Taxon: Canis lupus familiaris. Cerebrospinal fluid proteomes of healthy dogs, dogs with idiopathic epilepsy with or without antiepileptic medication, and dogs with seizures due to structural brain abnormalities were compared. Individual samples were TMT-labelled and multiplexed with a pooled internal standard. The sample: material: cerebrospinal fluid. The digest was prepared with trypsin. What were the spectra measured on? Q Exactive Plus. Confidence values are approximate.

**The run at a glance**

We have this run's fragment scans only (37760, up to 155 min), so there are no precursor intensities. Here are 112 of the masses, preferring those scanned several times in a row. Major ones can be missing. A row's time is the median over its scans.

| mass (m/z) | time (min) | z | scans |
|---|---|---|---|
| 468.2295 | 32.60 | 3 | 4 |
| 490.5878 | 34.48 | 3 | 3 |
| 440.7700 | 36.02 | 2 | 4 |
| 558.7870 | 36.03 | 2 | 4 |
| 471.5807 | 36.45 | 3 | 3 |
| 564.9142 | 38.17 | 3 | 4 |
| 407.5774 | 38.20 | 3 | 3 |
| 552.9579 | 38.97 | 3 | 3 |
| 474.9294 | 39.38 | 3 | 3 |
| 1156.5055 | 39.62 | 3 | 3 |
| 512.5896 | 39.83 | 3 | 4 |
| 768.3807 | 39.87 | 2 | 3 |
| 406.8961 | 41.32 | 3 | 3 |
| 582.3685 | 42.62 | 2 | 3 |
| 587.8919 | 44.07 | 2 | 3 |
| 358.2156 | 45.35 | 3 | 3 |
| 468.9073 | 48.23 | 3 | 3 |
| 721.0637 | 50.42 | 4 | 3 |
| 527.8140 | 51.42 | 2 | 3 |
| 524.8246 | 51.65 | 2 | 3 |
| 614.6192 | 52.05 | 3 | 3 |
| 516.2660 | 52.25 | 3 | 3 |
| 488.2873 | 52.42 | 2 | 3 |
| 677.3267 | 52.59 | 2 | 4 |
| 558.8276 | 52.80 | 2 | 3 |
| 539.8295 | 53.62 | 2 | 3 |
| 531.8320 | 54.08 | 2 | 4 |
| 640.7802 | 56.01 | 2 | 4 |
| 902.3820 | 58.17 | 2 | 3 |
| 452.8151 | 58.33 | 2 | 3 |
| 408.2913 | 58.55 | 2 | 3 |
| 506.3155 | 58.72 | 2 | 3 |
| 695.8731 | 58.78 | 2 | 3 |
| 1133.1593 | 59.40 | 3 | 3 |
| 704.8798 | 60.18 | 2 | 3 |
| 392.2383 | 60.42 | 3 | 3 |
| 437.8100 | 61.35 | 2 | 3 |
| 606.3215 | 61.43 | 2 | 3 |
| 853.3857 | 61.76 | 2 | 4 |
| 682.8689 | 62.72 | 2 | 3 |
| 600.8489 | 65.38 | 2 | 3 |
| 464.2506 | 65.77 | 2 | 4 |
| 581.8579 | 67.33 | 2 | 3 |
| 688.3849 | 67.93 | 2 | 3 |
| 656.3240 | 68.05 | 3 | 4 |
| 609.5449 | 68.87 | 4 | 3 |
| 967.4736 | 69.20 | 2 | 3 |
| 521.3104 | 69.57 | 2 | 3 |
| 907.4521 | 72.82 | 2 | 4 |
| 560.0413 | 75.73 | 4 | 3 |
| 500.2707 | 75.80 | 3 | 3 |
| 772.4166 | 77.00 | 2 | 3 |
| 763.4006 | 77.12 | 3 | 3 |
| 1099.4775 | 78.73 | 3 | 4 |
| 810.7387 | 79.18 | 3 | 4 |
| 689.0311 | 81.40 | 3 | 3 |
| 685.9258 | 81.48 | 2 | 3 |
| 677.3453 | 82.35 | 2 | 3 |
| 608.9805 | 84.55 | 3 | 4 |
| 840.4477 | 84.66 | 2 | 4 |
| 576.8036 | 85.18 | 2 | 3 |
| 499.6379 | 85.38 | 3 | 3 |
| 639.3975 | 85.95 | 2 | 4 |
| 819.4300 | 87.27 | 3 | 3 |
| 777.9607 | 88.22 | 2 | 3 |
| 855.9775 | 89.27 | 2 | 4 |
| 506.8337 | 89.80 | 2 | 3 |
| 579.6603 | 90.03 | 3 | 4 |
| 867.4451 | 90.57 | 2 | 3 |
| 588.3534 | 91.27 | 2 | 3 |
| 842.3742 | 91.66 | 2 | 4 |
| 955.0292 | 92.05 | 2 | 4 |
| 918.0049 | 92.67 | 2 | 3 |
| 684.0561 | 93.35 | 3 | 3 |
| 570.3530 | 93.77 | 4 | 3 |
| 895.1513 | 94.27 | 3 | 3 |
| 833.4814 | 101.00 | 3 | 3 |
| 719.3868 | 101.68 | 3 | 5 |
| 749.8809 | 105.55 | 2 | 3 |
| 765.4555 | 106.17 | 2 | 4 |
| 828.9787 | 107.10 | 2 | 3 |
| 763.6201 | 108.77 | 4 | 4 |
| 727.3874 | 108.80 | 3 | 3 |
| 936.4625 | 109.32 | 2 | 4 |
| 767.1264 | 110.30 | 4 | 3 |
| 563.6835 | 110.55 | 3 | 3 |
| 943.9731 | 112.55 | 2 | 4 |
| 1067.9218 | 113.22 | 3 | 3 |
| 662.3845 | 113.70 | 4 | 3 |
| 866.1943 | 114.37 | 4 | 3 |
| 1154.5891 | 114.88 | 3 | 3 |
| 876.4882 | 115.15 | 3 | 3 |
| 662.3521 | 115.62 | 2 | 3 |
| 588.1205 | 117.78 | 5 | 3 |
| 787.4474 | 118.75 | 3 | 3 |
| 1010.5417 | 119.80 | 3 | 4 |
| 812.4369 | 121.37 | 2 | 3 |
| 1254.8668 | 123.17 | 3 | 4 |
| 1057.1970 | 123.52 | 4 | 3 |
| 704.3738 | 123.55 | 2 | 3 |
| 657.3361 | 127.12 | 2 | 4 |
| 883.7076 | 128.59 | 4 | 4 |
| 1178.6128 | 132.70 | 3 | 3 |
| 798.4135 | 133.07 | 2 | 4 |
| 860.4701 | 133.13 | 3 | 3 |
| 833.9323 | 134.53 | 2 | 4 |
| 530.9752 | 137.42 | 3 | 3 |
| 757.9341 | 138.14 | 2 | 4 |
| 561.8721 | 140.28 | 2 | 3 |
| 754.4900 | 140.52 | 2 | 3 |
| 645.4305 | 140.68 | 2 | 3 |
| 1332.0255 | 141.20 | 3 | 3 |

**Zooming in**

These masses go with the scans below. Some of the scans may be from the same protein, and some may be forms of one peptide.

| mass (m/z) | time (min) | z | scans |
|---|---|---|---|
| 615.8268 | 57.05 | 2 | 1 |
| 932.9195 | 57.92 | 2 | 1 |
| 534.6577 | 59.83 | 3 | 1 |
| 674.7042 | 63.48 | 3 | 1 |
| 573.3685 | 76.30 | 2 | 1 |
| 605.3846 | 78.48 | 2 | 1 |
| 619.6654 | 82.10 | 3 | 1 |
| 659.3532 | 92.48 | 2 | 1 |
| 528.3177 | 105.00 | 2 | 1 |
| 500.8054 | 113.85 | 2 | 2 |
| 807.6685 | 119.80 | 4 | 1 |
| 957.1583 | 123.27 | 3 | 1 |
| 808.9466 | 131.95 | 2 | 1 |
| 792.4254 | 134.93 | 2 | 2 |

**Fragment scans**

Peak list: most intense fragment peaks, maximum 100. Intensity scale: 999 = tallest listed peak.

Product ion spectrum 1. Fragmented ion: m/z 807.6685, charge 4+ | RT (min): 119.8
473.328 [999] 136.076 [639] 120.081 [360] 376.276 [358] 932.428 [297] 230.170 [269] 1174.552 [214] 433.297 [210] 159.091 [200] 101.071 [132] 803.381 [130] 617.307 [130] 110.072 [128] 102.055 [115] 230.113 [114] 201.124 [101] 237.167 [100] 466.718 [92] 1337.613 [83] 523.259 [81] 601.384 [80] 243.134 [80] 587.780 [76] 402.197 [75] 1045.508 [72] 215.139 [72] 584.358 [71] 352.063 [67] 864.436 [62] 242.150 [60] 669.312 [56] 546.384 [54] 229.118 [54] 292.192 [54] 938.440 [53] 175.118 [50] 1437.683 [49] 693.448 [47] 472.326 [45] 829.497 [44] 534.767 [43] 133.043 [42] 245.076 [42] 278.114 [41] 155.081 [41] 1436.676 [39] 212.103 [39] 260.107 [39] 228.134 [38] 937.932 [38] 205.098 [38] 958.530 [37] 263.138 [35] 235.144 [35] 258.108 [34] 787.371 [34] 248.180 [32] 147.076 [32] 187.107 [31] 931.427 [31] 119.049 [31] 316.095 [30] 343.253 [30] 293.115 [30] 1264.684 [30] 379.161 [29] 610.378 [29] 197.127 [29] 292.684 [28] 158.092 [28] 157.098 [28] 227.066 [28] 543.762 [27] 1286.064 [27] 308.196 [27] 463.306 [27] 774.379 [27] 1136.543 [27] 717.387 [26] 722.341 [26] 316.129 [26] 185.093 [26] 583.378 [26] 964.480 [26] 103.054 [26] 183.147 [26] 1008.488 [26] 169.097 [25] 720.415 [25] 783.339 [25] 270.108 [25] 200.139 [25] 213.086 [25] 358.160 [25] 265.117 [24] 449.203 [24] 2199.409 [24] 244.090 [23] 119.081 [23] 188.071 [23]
Potential peptides:
1) (+229.16)-GESNWELEYVLTQTYNIEDLQPK(+229.16) | 99%
Protein: Acid sphingomyelinase-like phosphodiesterase (SMPDL3A, A0A8C0MYI6)
Ions assigned: y2 473.328, Y immonium 136.076, y1 376.276, b6 932.428, tag ion 230.170, b8 1174.552, W immonium 159.091, Q immonium 101.071, b5 803.381, b4 617.307, E immonium 102.055, TQ internal 230.113, DL-CO internal 201.124, y2²⁺ 237.167, b9 1337.613, y3 601.384, EL internal 243.134, b7 1045.508, LT internal 215.139, y3-NH3 584.358, LQ internal 242.150, DL internal 229.118, b10 iso1 1437.683, y5 829.497, ED internal 245.076, YN internal 278.114, b10 1436.676, TQ-H2O internal 212.103, NI internal 228.134, y6 958.530, YV internal 263.138, YV-CO internal 235.144, TYN internal 379.161, LT-H2O internal 197.127, y3-NH3²⁺ 292.684, ED-H2O internal 227.066, WE internal 316.129, y3-H2O 583.378, NI-CO internal 200.139, IED internal 358.160, TY internal 265.117

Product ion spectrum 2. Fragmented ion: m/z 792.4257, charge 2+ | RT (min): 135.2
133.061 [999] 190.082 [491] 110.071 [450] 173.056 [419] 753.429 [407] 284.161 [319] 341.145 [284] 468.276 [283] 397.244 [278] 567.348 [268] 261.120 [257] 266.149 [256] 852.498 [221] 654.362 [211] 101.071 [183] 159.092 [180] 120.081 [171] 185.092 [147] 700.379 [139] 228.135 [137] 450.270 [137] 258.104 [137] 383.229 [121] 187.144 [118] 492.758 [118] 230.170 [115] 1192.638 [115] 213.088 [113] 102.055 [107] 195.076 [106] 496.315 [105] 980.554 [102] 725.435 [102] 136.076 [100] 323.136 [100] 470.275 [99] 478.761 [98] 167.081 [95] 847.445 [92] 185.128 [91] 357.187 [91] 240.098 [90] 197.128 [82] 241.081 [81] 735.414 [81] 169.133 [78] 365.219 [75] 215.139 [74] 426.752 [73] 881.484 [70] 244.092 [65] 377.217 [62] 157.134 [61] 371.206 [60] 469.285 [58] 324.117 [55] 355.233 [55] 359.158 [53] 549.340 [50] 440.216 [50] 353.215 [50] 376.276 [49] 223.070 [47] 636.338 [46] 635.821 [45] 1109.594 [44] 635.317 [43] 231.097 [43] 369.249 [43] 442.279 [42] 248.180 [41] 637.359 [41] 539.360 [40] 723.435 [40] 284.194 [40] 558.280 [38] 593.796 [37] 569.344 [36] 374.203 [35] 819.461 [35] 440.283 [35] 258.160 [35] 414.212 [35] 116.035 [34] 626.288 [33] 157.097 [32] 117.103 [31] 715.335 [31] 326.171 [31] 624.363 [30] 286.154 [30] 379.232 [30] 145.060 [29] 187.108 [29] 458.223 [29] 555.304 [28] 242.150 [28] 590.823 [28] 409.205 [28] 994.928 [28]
Potential peptides:
1) VPSVLAWVQETIAGN | 99%
Protein: Haptoglobin (HP, P19006)
Ions assigned: y1 133.061, y2 190.082, y2-NH3 173.056, b7 753.429, b3 284.161, QET-H2O internal 341.145, PSVL internal 397.244, b6 567.348, y3 261.120, b3-H2O 266.149, b8 852.498, PSVLAW internal 654.362, Q immonium 101.071, W immonium 159.092, PS internal 185.092, VQ internal 228.135, b4 383.229, TI-CO internal 187.144, b11-H2O 1192.638, ET-H2O internal 213.088, E immonium 102.055, b5 496.315, b9 980.554, a7 725.435, VLAW internal 470.275, PS-H2O internal 167.081, LA internal 185.128, b2 197.128, b7-H2O 735.414, a2 169.133, b4-H2O 365.219, TI internal 215.139, y3-NH3 244.092, LA-CO internal 157.134, LAW internal 371.206, a4 355.233, QET internal 359.158, b6-H2O 549.340, b10 1109.594, ET internal 231.097, y4 374.203, WV-CO internal 258.160, WVQ internal 414.212, y1-NH3 116.035, PS-CO internal 157.097, WV internal 286.154, SV internal 187.108, y5-NH3 458.223, IAG internal 242.150

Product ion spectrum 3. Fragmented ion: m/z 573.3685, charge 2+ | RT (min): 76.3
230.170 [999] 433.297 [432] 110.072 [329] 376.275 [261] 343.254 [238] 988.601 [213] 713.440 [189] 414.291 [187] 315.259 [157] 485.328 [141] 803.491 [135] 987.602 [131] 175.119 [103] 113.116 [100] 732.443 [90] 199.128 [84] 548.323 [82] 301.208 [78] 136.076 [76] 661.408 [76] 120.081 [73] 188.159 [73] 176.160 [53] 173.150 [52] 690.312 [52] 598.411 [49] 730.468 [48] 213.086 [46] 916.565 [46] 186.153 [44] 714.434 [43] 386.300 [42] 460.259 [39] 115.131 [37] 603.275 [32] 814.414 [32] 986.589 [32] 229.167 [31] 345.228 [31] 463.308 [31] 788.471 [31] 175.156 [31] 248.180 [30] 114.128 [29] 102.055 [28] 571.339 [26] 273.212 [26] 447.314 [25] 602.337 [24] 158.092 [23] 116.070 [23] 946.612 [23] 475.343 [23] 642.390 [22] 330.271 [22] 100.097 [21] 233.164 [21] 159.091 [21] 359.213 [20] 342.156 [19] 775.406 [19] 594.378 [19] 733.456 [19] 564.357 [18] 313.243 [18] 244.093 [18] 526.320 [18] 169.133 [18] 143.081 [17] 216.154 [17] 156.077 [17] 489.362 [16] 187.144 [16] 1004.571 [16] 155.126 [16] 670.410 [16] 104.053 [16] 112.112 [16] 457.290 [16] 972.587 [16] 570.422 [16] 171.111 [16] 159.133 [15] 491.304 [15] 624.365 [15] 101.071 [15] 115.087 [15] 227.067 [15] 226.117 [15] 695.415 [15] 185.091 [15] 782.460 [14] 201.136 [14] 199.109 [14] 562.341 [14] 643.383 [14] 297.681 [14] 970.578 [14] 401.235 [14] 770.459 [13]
Potential peptides:
1) (+229.16)-ALAVEGK(+229.16) | 75%
2) something else | 25%
Protein: Spectrin beta, non-erythrocytic 4 (SPTBN4, A0A8C0RA59), if the peptide is right
Ions assigned: tag ion 230.170, y2 433.297, y1 376.275, b5 713.440, b2 414.291, b3 485.328, y5 732.443, b1 301.208, y4 661.408, y5-H2O 714.434, a2 386.300, E immonium 102.055, a1 273.212, precursor-H2O²⁺ 564.357, y3 562.341, b6 770.459

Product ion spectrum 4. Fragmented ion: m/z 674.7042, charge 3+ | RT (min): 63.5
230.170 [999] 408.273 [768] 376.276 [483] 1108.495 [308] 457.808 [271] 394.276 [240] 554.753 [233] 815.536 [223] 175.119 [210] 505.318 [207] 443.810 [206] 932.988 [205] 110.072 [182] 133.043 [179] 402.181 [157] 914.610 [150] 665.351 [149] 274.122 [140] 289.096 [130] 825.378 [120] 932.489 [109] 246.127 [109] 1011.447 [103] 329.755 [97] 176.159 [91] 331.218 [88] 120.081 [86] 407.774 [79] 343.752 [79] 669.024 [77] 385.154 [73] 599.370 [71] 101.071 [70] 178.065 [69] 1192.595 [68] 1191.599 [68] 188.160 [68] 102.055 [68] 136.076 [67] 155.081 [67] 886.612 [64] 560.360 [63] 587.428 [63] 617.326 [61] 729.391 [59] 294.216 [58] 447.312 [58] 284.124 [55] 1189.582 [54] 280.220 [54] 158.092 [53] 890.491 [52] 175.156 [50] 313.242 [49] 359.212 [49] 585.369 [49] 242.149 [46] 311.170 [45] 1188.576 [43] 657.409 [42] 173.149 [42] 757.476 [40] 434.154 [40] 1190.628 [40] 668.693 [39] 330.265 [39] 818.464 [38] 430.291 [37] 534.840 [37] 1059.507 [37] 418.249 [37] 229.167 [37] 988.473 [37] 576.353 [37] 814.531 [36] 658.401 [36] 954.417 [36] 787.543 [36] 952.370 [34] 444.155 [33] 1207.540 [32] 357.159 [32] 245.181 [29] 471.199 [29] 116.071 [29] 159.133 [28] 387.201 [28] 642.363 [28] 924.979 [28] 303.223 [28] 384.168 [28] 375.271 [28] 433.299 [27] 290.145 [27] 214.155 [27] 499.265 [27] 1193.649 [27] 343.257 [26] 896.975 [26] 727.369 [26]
Potential peptides:
1) (+229.16)-K(+229.16)VEVPGEC(+57.02)C(+57.02)EK(+229.16) | 99%
Protein: CCN family member 3 (CCN3, A0A8I3MYU5)
Ions assigned: tag ion 230.170, b3²⁺ 408.273, y1 376.276, y7 1108.495, b4²⁺ 457.808, y7²⁺ 554.753, b3 815.536, y2 505.318, C(cam) immonium 133.043, b4 914.610, y3 665.351, y4 825.378, y6 1011.447, b2²⁺ 343.752, precursor-NH3³⁺ 669.024, b7²⁺ 599.370, E immonium 102.055, a4 886.612, b1 587.428, b1²⁺ 294.216, PGE internal 284.124, precursor-H2O³⁺ 668.693, b6²⁺ 534.840, y5 954.417, a3 787.543, PGEC(+57.02) internal 444.155

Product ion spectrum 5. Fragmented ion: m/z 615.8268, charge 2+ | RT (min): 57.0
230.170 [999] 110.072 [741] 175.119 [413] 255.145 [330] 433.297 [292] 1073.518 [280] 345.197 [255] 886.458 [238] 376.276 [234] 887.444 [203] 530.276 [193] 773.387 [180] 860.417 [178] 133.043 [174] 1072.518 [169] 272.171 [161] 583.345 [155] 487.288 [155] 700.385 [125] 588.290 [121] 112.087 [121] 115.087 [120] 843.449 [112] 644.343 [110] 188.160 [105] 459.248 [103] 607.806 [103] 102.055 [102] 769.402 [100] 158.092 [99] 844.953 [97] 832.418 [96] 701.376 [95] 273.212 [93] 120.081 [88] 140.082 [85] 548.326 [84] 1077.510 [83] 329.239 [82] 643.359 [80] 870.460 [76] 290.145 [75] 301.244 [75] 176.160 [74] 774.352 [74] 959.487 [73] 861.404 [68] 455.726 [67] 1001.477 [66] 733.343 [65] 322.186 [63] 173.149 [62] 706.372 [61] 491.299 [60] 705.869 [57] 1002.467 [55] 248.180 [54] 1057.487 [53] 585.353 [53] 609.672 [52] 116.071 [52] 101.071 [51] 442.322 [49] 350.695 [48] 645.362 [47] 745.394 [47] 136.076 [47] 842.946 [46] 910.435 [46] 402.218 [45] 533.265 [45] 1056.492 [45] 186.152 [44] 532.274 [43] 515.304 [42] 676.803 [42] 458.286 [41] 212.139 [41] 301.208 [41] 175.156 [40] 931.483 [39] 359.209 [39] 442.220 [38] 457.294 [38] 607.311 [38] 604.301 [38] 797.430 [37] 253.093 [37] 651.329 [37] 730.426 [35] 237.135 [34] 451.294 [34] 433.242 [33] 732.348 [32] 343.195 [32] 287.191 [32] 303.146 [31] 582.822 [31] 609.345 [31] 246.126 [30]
Potential peptides:
1) (+229.16)-DGQIGC(+57.02)VPR | 99%
Protein: CCN family member 3 (CCN3, A0A8I3MYU5)
Ions assigned: tag ion 230.170, y1 175.119, y2-NH3 255.145, b1 345.197, y8 886.458, b3 530.276, b6 860.417, C(cam) immonium 133.043, y2 272.171, b5 700.385, y5 588.290, R-NH3 immonium 112.087, y1-NH3 158.092, a6 832.418, y6 701.376, b4 643.359, b7 959.487, Q immonium 101.071, b2 402.218, a7 931.483, precursor-NH3²⁺ 607.311

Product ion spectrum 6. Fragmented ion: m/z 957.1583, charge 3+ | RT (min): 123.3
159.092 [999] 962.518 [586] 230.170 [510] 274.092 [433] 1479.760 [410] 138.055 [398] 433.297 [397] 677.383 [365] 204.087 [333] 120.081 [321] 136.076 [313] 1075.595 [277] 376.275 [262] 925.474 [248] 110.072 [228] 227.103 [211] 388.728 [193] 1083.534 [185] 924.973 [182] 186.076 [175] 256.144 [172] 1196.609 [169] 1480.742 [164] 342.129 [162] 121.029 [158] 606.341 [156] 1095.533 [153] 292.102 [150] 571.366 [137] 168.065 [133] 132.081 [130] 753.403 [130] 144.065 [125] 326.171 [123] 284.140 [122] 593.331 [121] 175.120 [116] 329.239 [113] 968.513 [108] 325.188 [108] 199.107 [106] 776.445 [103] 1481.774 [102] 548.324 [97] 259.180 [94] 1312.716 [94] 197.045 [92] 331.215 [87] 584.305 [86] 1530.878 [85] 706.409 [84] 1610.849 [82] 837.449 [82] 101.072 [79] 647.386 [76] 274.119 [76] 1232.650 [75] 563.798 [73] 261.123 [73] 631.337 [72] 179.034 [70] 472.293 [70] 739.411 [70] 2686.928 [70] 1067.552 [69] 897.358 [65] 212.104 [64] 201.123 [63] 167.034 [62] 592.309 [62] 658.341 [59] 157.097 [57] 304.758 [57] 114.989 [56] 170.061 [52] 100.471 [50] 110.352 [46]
Potential peptides:
1) (+229.16)-VYNAVADLWEPWLDEEALHTLR | 99%
Protein: Acid sphingomyelinase-like phosphodiesterase (SMPDL3A, A0A8C0MYI6)
Ions assigned: W immonium 159.092, b7 962.518, tag ion 230.170, y12 1479.760, b4 677.383, Y immonium 136.076, b8 1075.595, H immonium 110.072, y9 1083.534, y10 1196.609, b3 606.341, y1 175.120, b1 329.239, y8 968.513, b5 776.445

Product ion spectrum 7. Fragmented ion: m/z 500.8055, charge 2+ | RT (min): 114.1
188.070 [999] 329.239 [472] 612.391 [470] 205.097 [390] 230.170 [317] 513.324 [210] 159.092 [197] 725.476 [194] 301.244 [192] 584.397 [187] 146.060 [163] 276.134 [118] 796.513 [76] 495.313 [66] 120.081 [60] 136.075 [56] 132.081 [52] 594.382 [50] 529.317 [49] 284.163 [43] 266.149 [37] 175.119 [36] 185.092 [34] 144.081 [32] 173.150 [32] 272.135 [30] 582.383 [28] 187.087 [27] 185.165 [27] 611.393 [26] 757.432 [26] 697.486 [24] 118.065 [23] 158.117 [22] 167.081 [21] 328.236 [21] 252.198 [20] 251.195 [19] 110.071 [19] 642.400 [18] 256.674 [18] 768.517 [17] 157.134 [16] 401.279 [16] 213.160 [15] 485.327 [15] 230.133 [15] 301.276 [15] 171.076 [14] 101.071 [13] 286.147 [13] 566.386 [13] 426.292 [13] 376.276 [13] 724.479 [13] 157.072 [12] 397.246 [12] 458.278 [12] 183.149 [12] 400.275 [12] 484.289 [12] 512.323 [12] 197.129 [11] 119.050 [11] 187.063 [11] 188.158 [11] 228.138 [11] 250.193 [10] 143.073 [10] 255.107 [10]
Potential peptides:
1) (+229.16)-VPSVLAW | 99%
Protein: Haptoglobin (HP, P19006)
Ions assigned: b1 329.239, b4 612.391, y1 205.097, tag ion 230.170, b3 513.324, W immonium 159.092, b5 725.476, a1 301.244, a4 584.397, y2 276.134, b6 796.513, b3-H2O 495.313, b4-H2O 594.382, PSV internal 284.163, PSV-H2O internal 266.149, PS internal 185.092, y1-H2O 187.087, VL-CO internal 185.165, a5 697.486, PS-H2O internal 167.081, a6 768.517, VL internal 213.160, a3 485.327, b2 426.292, PSVL internal 397.246

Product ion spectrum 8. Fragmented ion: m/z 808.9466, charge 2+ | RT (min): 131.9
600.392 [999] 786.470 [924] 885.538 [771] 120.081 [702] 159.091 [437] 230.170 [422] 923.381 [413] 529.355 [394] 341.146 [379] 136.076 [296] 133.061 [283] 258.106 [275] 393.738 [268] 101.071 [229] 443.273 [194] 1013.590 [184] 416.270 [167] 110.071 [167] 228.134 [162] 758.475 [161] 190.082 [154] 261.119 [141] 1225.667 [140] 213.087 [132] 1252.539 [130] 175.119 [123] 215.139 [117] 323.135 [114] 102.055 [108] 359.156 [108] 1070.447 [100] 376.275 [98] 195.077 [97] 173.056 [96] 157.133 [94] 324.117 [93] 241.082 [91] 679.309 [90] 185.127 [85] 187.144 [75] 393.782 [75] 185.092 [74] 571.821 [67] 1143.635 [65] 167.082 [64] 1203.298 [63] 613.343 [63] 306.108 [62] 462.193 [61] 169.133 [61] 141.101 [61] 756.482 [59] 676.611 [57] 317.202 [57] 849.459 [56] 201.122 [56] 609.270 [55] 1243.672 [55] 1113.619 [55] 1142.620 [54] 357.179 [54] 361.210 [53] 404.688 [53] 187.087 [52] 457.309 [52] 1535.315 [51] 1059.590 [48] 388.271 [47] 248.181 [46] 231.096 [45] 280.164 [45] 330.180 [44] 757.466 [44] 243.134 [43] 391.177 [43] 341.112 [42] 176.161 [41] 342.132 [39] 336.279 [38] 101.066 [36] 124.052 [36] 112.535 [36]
Compared with scan 2, this peptide measures about 33.04 Da heavier. Shared peaks include that scan's y1, y2 and y3. Shifted by that mass: that scan's b3 to 317.202 (b1 here), b4 to 416.270 (b2 here), b5 to 529.355 (b3 here), b6 to 600.392 (b4 here), b7 to 786.470 (b5 here).
Potential peptides:
1) (+229.16)-SVLAWVQETIAGN | 99%
Protein: Haptoglobin (HP, P19006)
Ions assigned: b4 600.392, b5 786.470, b6 885.538, W immonium 159.091, tag ion 230.170, b3 529.355, QET-H2O internal 341.146, y1 133.061, QE internal 258.106, Q immonium 101.071, b7 1013.590, b2 416.270, VQ internal 228.134, a5 758.475, y2 190.082, y3 261.119, b9-H2O 1225.667, ET-H2O internal 213.087, TI internal 215.139, E immonium 102.055, QET internal 359.156, y2-NH3 173.056, LA-CO internal 157.133, LA internal 185.127, TI-CO internal 187.144, b1 317.202, y4-NH3 357.179, a2 388.271, ET internal 231.096

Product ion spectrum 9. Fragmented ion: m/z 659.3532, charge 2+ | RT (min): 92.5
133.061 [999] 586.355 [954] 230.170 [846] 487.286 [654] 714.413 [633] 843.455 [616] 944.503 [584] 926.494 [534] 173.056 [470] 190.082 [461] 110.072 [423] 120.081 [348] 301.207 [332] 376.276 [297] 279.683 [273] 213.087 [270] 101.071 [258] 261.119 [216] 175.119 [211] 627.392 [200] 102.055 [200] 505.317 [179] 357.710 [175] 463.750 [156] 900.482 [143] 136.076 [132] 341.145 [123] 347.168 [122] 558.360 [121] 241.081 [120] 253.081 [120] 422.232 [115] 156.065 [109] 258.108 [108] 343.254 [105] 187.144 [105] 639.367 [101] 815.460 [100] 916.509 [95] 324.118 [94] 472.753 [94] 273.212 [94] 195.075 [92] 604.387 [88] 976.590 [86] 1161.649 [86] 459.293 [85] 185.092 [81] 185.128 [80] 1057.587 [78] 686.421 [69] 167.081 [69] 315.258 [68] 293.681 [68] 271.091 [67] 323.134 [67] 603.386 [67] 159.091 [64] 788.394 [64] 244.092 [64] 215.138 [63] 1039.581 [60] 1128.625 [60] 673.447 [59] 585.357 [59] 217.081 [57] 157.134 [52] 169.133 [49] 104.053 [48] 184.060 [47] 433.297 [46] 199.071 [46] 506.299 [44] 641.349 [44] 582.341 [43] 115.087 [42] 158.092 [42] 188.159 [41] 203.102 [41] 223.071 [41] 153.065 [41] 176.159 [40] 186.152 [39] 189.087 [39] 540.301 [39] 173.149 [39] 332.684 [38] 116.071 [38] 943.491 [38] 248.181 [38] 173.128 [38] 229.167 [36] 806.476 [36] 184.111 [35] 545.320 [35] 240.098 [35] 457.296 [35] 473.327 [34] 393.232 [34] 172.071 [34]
Against scan 2, this peptide measures about 266.14 Da lighter. The peaks in common include scan 2's y1, y2 and y3. Shifted by that mass: scan 2's b6 to 301.207 (b1 here), b7 to 487.286 (b2 here), b8 to 586.355 (b3 here), b9 to 714.413 (b4 here), b10 to 843.455 (b5 here).
Potential peptides:
1) (+229.16)-AWVQETIAGN | 99%
Protein: Haptoglobin (HP, P19006)
Ions assigned: y1 133.061, b3 586.355, tag ion 230.170, b2 487.286, b4 714.413, b5 843.455, b6 944.503, b6-H2O 926.494, y2-NH3 173.056, y2 190.082, b1 301.207, Q immonium 101.071, y3 261.119, E immonium 102.055, a3 558.360, QE internal 258.108, TI-CO internal 187.144, a5 815.460, a6 916.509, a1 273.212, a2 459.293, IA internal 185.128, b7 1057.587, a4 686.421, W immonium 159.091, y3-NH3 244.092, TI internal 215.138, b7-H2O 1039.581, b8 1128.625, IA-CO internal 157.134, QE-H2O internal 240.098, y2-H2O 172.071

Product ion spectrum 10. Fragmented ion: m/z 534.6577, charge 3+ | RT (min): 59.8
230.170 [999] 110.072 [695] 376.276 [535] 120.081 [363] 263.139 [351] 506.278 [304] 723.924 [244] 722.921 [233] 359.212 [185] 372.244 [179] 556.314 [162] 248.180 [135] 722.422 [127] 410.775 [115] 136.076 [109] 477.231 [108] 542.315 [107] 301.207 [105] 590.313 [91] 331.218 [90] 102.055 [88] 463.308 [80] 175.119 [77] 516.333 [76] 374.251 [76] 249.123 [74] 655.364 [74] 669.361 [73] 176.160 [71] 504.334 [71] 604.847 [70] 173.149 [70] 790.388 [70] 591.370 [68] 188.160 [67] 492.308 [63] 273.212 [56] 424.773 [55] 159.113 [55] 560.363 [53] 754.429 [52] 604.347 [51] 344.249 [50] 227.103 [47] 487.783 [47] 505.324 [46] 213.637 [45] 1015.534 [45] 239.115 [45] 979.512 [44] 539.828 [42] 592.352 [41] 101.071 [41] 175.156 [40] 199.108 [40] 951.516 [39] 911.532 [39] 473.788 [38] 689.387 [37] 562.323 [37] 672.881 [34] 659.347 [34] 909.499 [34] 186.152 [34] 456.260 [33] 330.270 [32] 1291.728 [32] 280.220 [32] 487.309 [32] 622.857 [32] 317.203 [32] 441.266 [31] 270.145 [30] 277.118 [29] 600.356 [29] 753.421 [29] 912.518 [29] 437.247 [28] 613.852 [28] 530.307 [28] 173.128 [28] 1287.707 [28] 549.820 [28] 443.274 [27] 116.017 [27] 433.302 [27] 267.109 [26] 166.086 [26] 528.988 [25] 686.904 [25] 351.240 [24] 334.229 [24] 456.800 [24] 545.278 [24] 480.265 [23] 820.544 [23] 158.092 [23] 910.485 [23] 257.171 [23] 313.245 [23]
Potential peptides:
1) (+229.16)-K(+229.16)GGFYSQK(+229.16) | 80%
2) something else | 20%
Protein: Acid sphingomyelinase-like phosphodiesterase (SMPDL3A, A0A8C0MYI6), if the peptide is right
Ions assigned: tag ion 230.170, y1 376.276, F immonium 120.081, Y immonium 136.076, y2 504.334, b7-H2O²⁺ 604.847, y3 591.370, b4²⁺ 424.773, y4 754.429, y7 1015.534, Q immonium 101.071, y2-NH3 487.309, b7²⁺ 613.852, b6²⁺ 549.820, precursor-NH3³⁺ 528.988, b3²⁺ 351.240

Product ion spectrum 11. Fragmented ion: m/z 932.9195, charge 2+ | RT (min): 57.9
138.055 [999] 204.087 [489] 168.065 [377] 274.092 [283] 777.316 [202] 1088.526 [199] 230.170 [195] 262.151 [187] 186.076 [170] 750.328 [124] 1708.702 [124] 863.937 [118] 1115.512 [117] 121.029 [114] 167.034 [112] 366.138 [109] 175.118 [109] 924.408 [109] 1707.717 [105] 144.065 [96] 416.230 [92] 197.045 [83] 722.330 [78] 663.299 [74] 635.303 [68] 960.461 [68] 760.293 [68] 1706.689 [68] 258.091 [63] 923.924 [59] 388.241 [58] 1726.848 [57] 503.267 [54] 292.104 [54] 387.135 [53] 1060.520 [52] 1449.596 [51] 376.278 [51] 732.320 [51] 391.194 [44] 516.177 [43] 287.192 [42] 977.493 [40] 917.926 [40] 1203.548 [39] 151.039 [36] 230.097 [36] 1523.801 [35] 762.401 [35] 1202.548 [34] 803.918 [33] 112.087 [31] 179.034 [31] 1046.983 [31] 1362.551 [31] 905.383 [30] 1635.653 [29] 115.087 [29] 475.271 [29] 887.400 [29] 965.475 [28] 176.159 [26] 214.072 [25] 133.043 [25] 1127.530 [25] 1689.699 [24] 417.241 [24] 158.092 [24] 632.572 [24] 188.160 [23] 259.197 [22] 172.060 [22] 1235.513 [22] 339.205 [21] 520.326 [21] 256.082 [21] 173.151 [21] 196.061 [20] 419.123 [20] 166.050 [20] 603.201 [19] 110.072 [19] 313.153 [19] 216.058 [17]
Potential peptides:
1) (+229.16)-GESC(+57.02)SPLQPC(+57.02)EESR | 99%
Protein: CCN family member 3 (CCN3, A0A8I3MYU5)
Ions assigned: y6 777.316, b8 1088.526, tag ion 230.170, y2 262.151, b5 750.328, y9 1115.512, y1 175.118, precursor-NH3²⁺ 924.408, b2 416.230, a5 722.330, b4 663.299, a4 635.303, b7 960.461, y6-NH3 760.293, precursor-H2O²⁺ 923.924, a2 388.241, b3 503.267, PC(+57.02)E internal 387.135, y12 1449.596, b5-H2O 732.320, y3 391.194, PC(+57.02)EE internal 516.177, b1 287.192, y10 iso1 1203.548, y10 1202.548, R-NH3 immonium 112.087, y7 905.383, a3 475.271, C(cam) immonium 133.043, y1-NH3 158.092, a1 259.197, PLQ internal 339.205, C(+57.02)EE internal 419.123

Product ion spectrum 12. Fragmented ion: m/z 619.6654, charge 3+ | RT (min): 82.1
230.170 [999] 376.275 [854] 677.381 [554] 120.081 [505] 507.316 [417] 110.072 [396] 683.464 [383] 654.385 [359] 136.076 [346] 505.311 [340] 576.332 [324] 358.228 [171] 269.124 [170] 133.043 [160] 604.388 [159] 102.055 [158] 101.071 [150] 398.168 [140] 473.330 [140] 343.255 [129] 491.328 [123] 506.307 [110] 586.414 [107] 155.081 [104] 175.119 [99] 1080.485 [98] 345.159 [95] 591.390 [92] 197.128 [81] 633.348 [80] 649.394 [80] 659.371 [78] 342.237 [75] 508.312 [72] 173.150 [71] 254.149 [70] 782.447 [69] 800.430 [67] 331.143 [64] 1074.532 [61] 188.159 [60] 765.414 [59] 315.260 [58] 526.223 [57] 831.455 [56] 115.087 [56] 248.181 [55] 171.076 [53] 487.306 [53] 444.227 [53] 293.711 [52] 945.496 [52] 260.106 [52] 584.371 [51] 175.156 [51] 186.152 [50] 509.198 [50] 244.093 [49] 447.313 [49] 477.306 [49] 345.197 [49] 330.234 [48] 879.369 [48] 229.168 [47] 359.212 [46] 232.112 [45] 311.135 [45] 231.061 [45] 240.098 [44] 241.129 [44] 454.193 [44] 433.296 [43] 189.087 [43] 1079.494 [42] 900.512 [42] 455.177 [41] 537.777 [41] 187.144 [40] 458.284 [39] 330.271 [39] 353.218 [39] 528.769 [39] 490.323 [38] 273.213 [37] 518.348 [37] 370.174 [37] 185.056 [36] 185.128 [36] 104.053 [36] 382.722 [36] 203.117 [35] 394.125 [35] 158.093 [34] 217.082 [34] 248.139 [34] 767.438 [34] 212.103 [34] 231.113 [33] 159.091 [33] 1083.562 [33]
Potential peptides:
1) (+229.16)-QFATPGNEQFMK(+229.16) as its M+1 isotope | 99%
Protein: Acid sphingomyelinase-like phosphodiesterase (SMPDL3A, A0A8C0MYI6)
Ions assigned: tag ion 230.170, y1 376.275, b4 677.381, F immonium 120.081, y2 507.316, y3 654.385, b3 576.332, b1 358.228, PGN internal 269.124, E immonium 102.055, Q immonium 101.071, PGNE internal 398.168, b4-H2O 659.371, y4 782.447, b8 1074.532, y4-NH3 765.414, PGNEQ internal 526.223, b6 831.455, b7 945.496, a2 477.306, a1 330.234, TPGN internal 370.174, M immonium 104.053

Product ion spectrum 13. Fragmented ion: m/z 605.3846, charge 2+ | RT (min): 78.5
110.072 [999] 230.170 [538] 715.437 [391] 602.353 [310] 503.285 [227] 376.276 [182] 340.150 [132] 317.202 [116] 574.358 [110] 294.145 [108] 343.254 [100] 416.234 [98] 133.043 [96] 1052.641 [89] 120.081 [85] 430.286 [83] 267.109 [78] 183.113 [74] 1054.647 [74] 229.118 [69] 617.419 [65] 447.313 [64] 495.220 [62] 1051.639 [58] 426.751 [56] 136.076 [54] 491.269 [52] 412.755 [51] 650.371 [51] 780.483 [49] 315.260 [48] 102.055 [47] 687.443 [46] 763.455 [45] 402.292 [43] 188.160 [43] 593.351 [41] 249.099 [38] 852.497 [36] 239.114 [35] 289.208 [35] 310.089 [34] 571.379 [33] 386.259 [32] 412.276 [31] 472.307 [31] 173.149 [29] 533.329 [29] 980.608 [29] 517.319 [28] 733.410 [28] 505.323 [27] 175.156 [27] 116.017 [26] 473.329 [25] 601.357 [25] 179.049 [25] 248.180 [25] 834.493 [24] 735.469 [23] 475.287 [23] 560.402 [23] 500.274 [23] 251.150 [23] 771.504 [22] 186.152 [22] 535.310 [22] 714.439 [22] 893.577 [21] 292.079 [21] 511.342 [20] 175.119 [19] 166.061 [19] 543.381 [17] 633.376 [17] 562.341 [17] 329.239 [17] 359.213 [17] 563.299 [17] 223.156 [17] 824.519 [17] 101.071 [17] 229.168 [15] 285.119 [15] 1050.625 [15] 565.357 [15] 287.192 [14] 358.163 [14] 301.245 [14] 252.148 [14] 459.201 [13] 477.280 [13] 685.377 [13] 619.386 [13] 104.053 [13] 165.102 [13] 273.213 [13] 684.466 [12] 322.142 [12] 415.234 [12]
Potential peptides:
1) (+229.16)-SLYGLAK(+229.16) | 99%
Protein: Acid sphingomyelinase-like phosphodiesterase (SMPDL3A, A0A8C0MYI6)
Ions assigned: tag ion 230.170, y1 376.276, b1 317.202, b2 430.286, y4 617.419, y2 447.313, Y immonium 136.076, b4 650.371, y5 780.483, b5 763.455, a2 402.292, b3 593.351, a1 289.208, b2-H2O 412.276, b6 834.493, y3 560.402, a3 565.357

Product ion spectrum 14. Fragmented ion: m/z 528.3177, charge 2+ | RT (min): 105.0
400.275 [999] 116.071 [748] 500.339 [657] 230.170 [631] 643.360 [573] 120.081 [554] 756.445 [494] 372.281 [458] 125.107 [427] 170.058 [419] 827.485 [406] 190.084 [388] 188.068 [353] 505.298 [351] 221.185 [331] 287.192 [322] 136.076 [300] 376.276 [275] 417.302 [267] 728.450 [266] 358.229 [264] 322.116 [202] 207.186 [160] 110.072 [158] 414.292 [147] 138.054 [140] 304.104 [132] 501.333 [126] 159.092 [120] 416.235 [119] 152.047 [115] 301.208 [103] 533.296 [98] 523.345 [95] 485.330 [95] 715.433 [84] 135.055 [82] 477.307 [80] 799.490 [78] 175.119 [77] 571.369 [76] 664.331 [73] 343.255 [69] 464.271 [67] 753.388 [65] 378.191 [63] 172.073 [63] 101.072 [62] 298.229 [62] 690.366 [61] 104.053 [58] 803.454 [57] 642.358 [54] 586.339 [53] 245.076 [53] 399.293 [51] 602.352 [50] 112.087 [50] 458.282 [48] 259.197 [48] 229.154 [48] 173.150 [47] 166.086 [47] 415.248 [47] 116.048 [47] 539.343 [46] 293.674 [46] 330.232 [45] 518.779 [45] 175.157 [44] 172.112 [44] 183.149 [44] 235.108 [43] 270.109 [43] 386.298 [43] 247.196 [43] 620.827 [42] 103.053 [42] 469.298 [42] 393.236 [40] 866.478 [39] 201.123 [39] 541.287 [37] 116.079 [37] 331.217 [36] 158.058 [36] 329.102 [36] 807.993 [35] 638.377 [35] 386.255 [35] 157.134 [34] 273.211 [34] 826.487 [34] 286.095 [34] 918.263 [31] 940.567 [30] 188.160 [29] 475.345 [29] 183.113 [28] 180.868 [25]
Potential peptides:
1) (+229.16)-GELGGLALP | 99%
Protein: CCN family member 3 (CCN3, A0A8I3MYU5)
Ions assigned: y1 116.071, tag ion 230.170, b5 643.360, b6 756.445, b7 827.485, b1 287.192, a6 728.450, b2 416.235, a7 799.490, b4 586.339, a1 259.197, y2 229.154, b8 940.567

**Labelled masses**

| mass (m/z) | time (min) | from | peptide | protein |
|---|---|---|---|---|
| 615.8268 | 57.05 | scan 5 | (+229.16)-DGQIGC(+57.02)VPR | CCN3 |
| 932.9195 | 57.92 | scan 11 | (+229.16)-GESC(+57.02)SPLQPC(+57.02)EESR | CCN3 |
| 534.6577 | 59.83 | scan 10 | (+229.16)-K(+229.16)GGFYSQK(+229.16) (uncertain) | SMPDL3A, if the peptide is right |
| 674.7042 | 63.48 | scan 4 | (+229.16)-K(+229.16)VEVPGEC(+57.02)C(+57.02)EK(+229.16) | CCN3 |
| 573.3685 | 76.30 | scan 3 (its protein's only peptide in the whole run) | (+229.16)-ALAVEGK(+229.16) (uncertain) | SPTBN4, if the peptide is right (rests on one peptide) |
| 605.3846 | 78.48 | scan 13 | (+229.16)-SLYGLAK(+229.16) | SMPDL3A |
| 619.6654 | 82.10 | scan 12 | (+229.16)-QFATPGNEQFMK(+229.16) as its M+1 isotope | SMPDL3A |
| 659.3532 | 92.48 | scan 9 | (+229.16)-AWVQETIAGN | HP |
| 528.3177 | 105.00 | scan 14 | (+229.16)-GELGGLALP | CCN3 |
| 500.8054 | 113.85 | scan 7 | (+229.16)-VPSVLAW | HP |
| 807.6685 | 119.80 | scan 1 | (+229.16)-GESNWELEYVLTQTYNIEDLQPK(+229.16) | SMPDL3A |
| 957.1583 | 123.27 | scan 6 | (+229.16)-VYNAVADLWEPWLDEEALHTLR | SMPDL3A |
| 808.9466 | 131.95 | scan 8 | (+229.16)-SVLAWVQETIAGN | HP |
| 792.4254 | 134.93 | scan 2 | VPSVLAWVQETIAGN | HP |

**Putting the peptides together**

- Scans 1, 6, 12 and 13: 4 peptides of Acid sphingomyelinase-like phosphodiesterase (SMPDL3A, A0A8C0MYI6). These scans cover residues 167-188 and 364-405 of its 453 residues. Scan 10 may belong here too.
- Scans 2, 7, 8 and 9: 4 peptides of Haptoglobin (HP, P19006). These scans cover residues 315-329 of its 329 residues.
- Scans 4, 5, 11 and 14: 4 peptides of CCN family member 3 (CCN3, A0A8I3MYU5). These scans cover residues 98-111, 161-169, 186-196 and 205-213 of its 383 residues.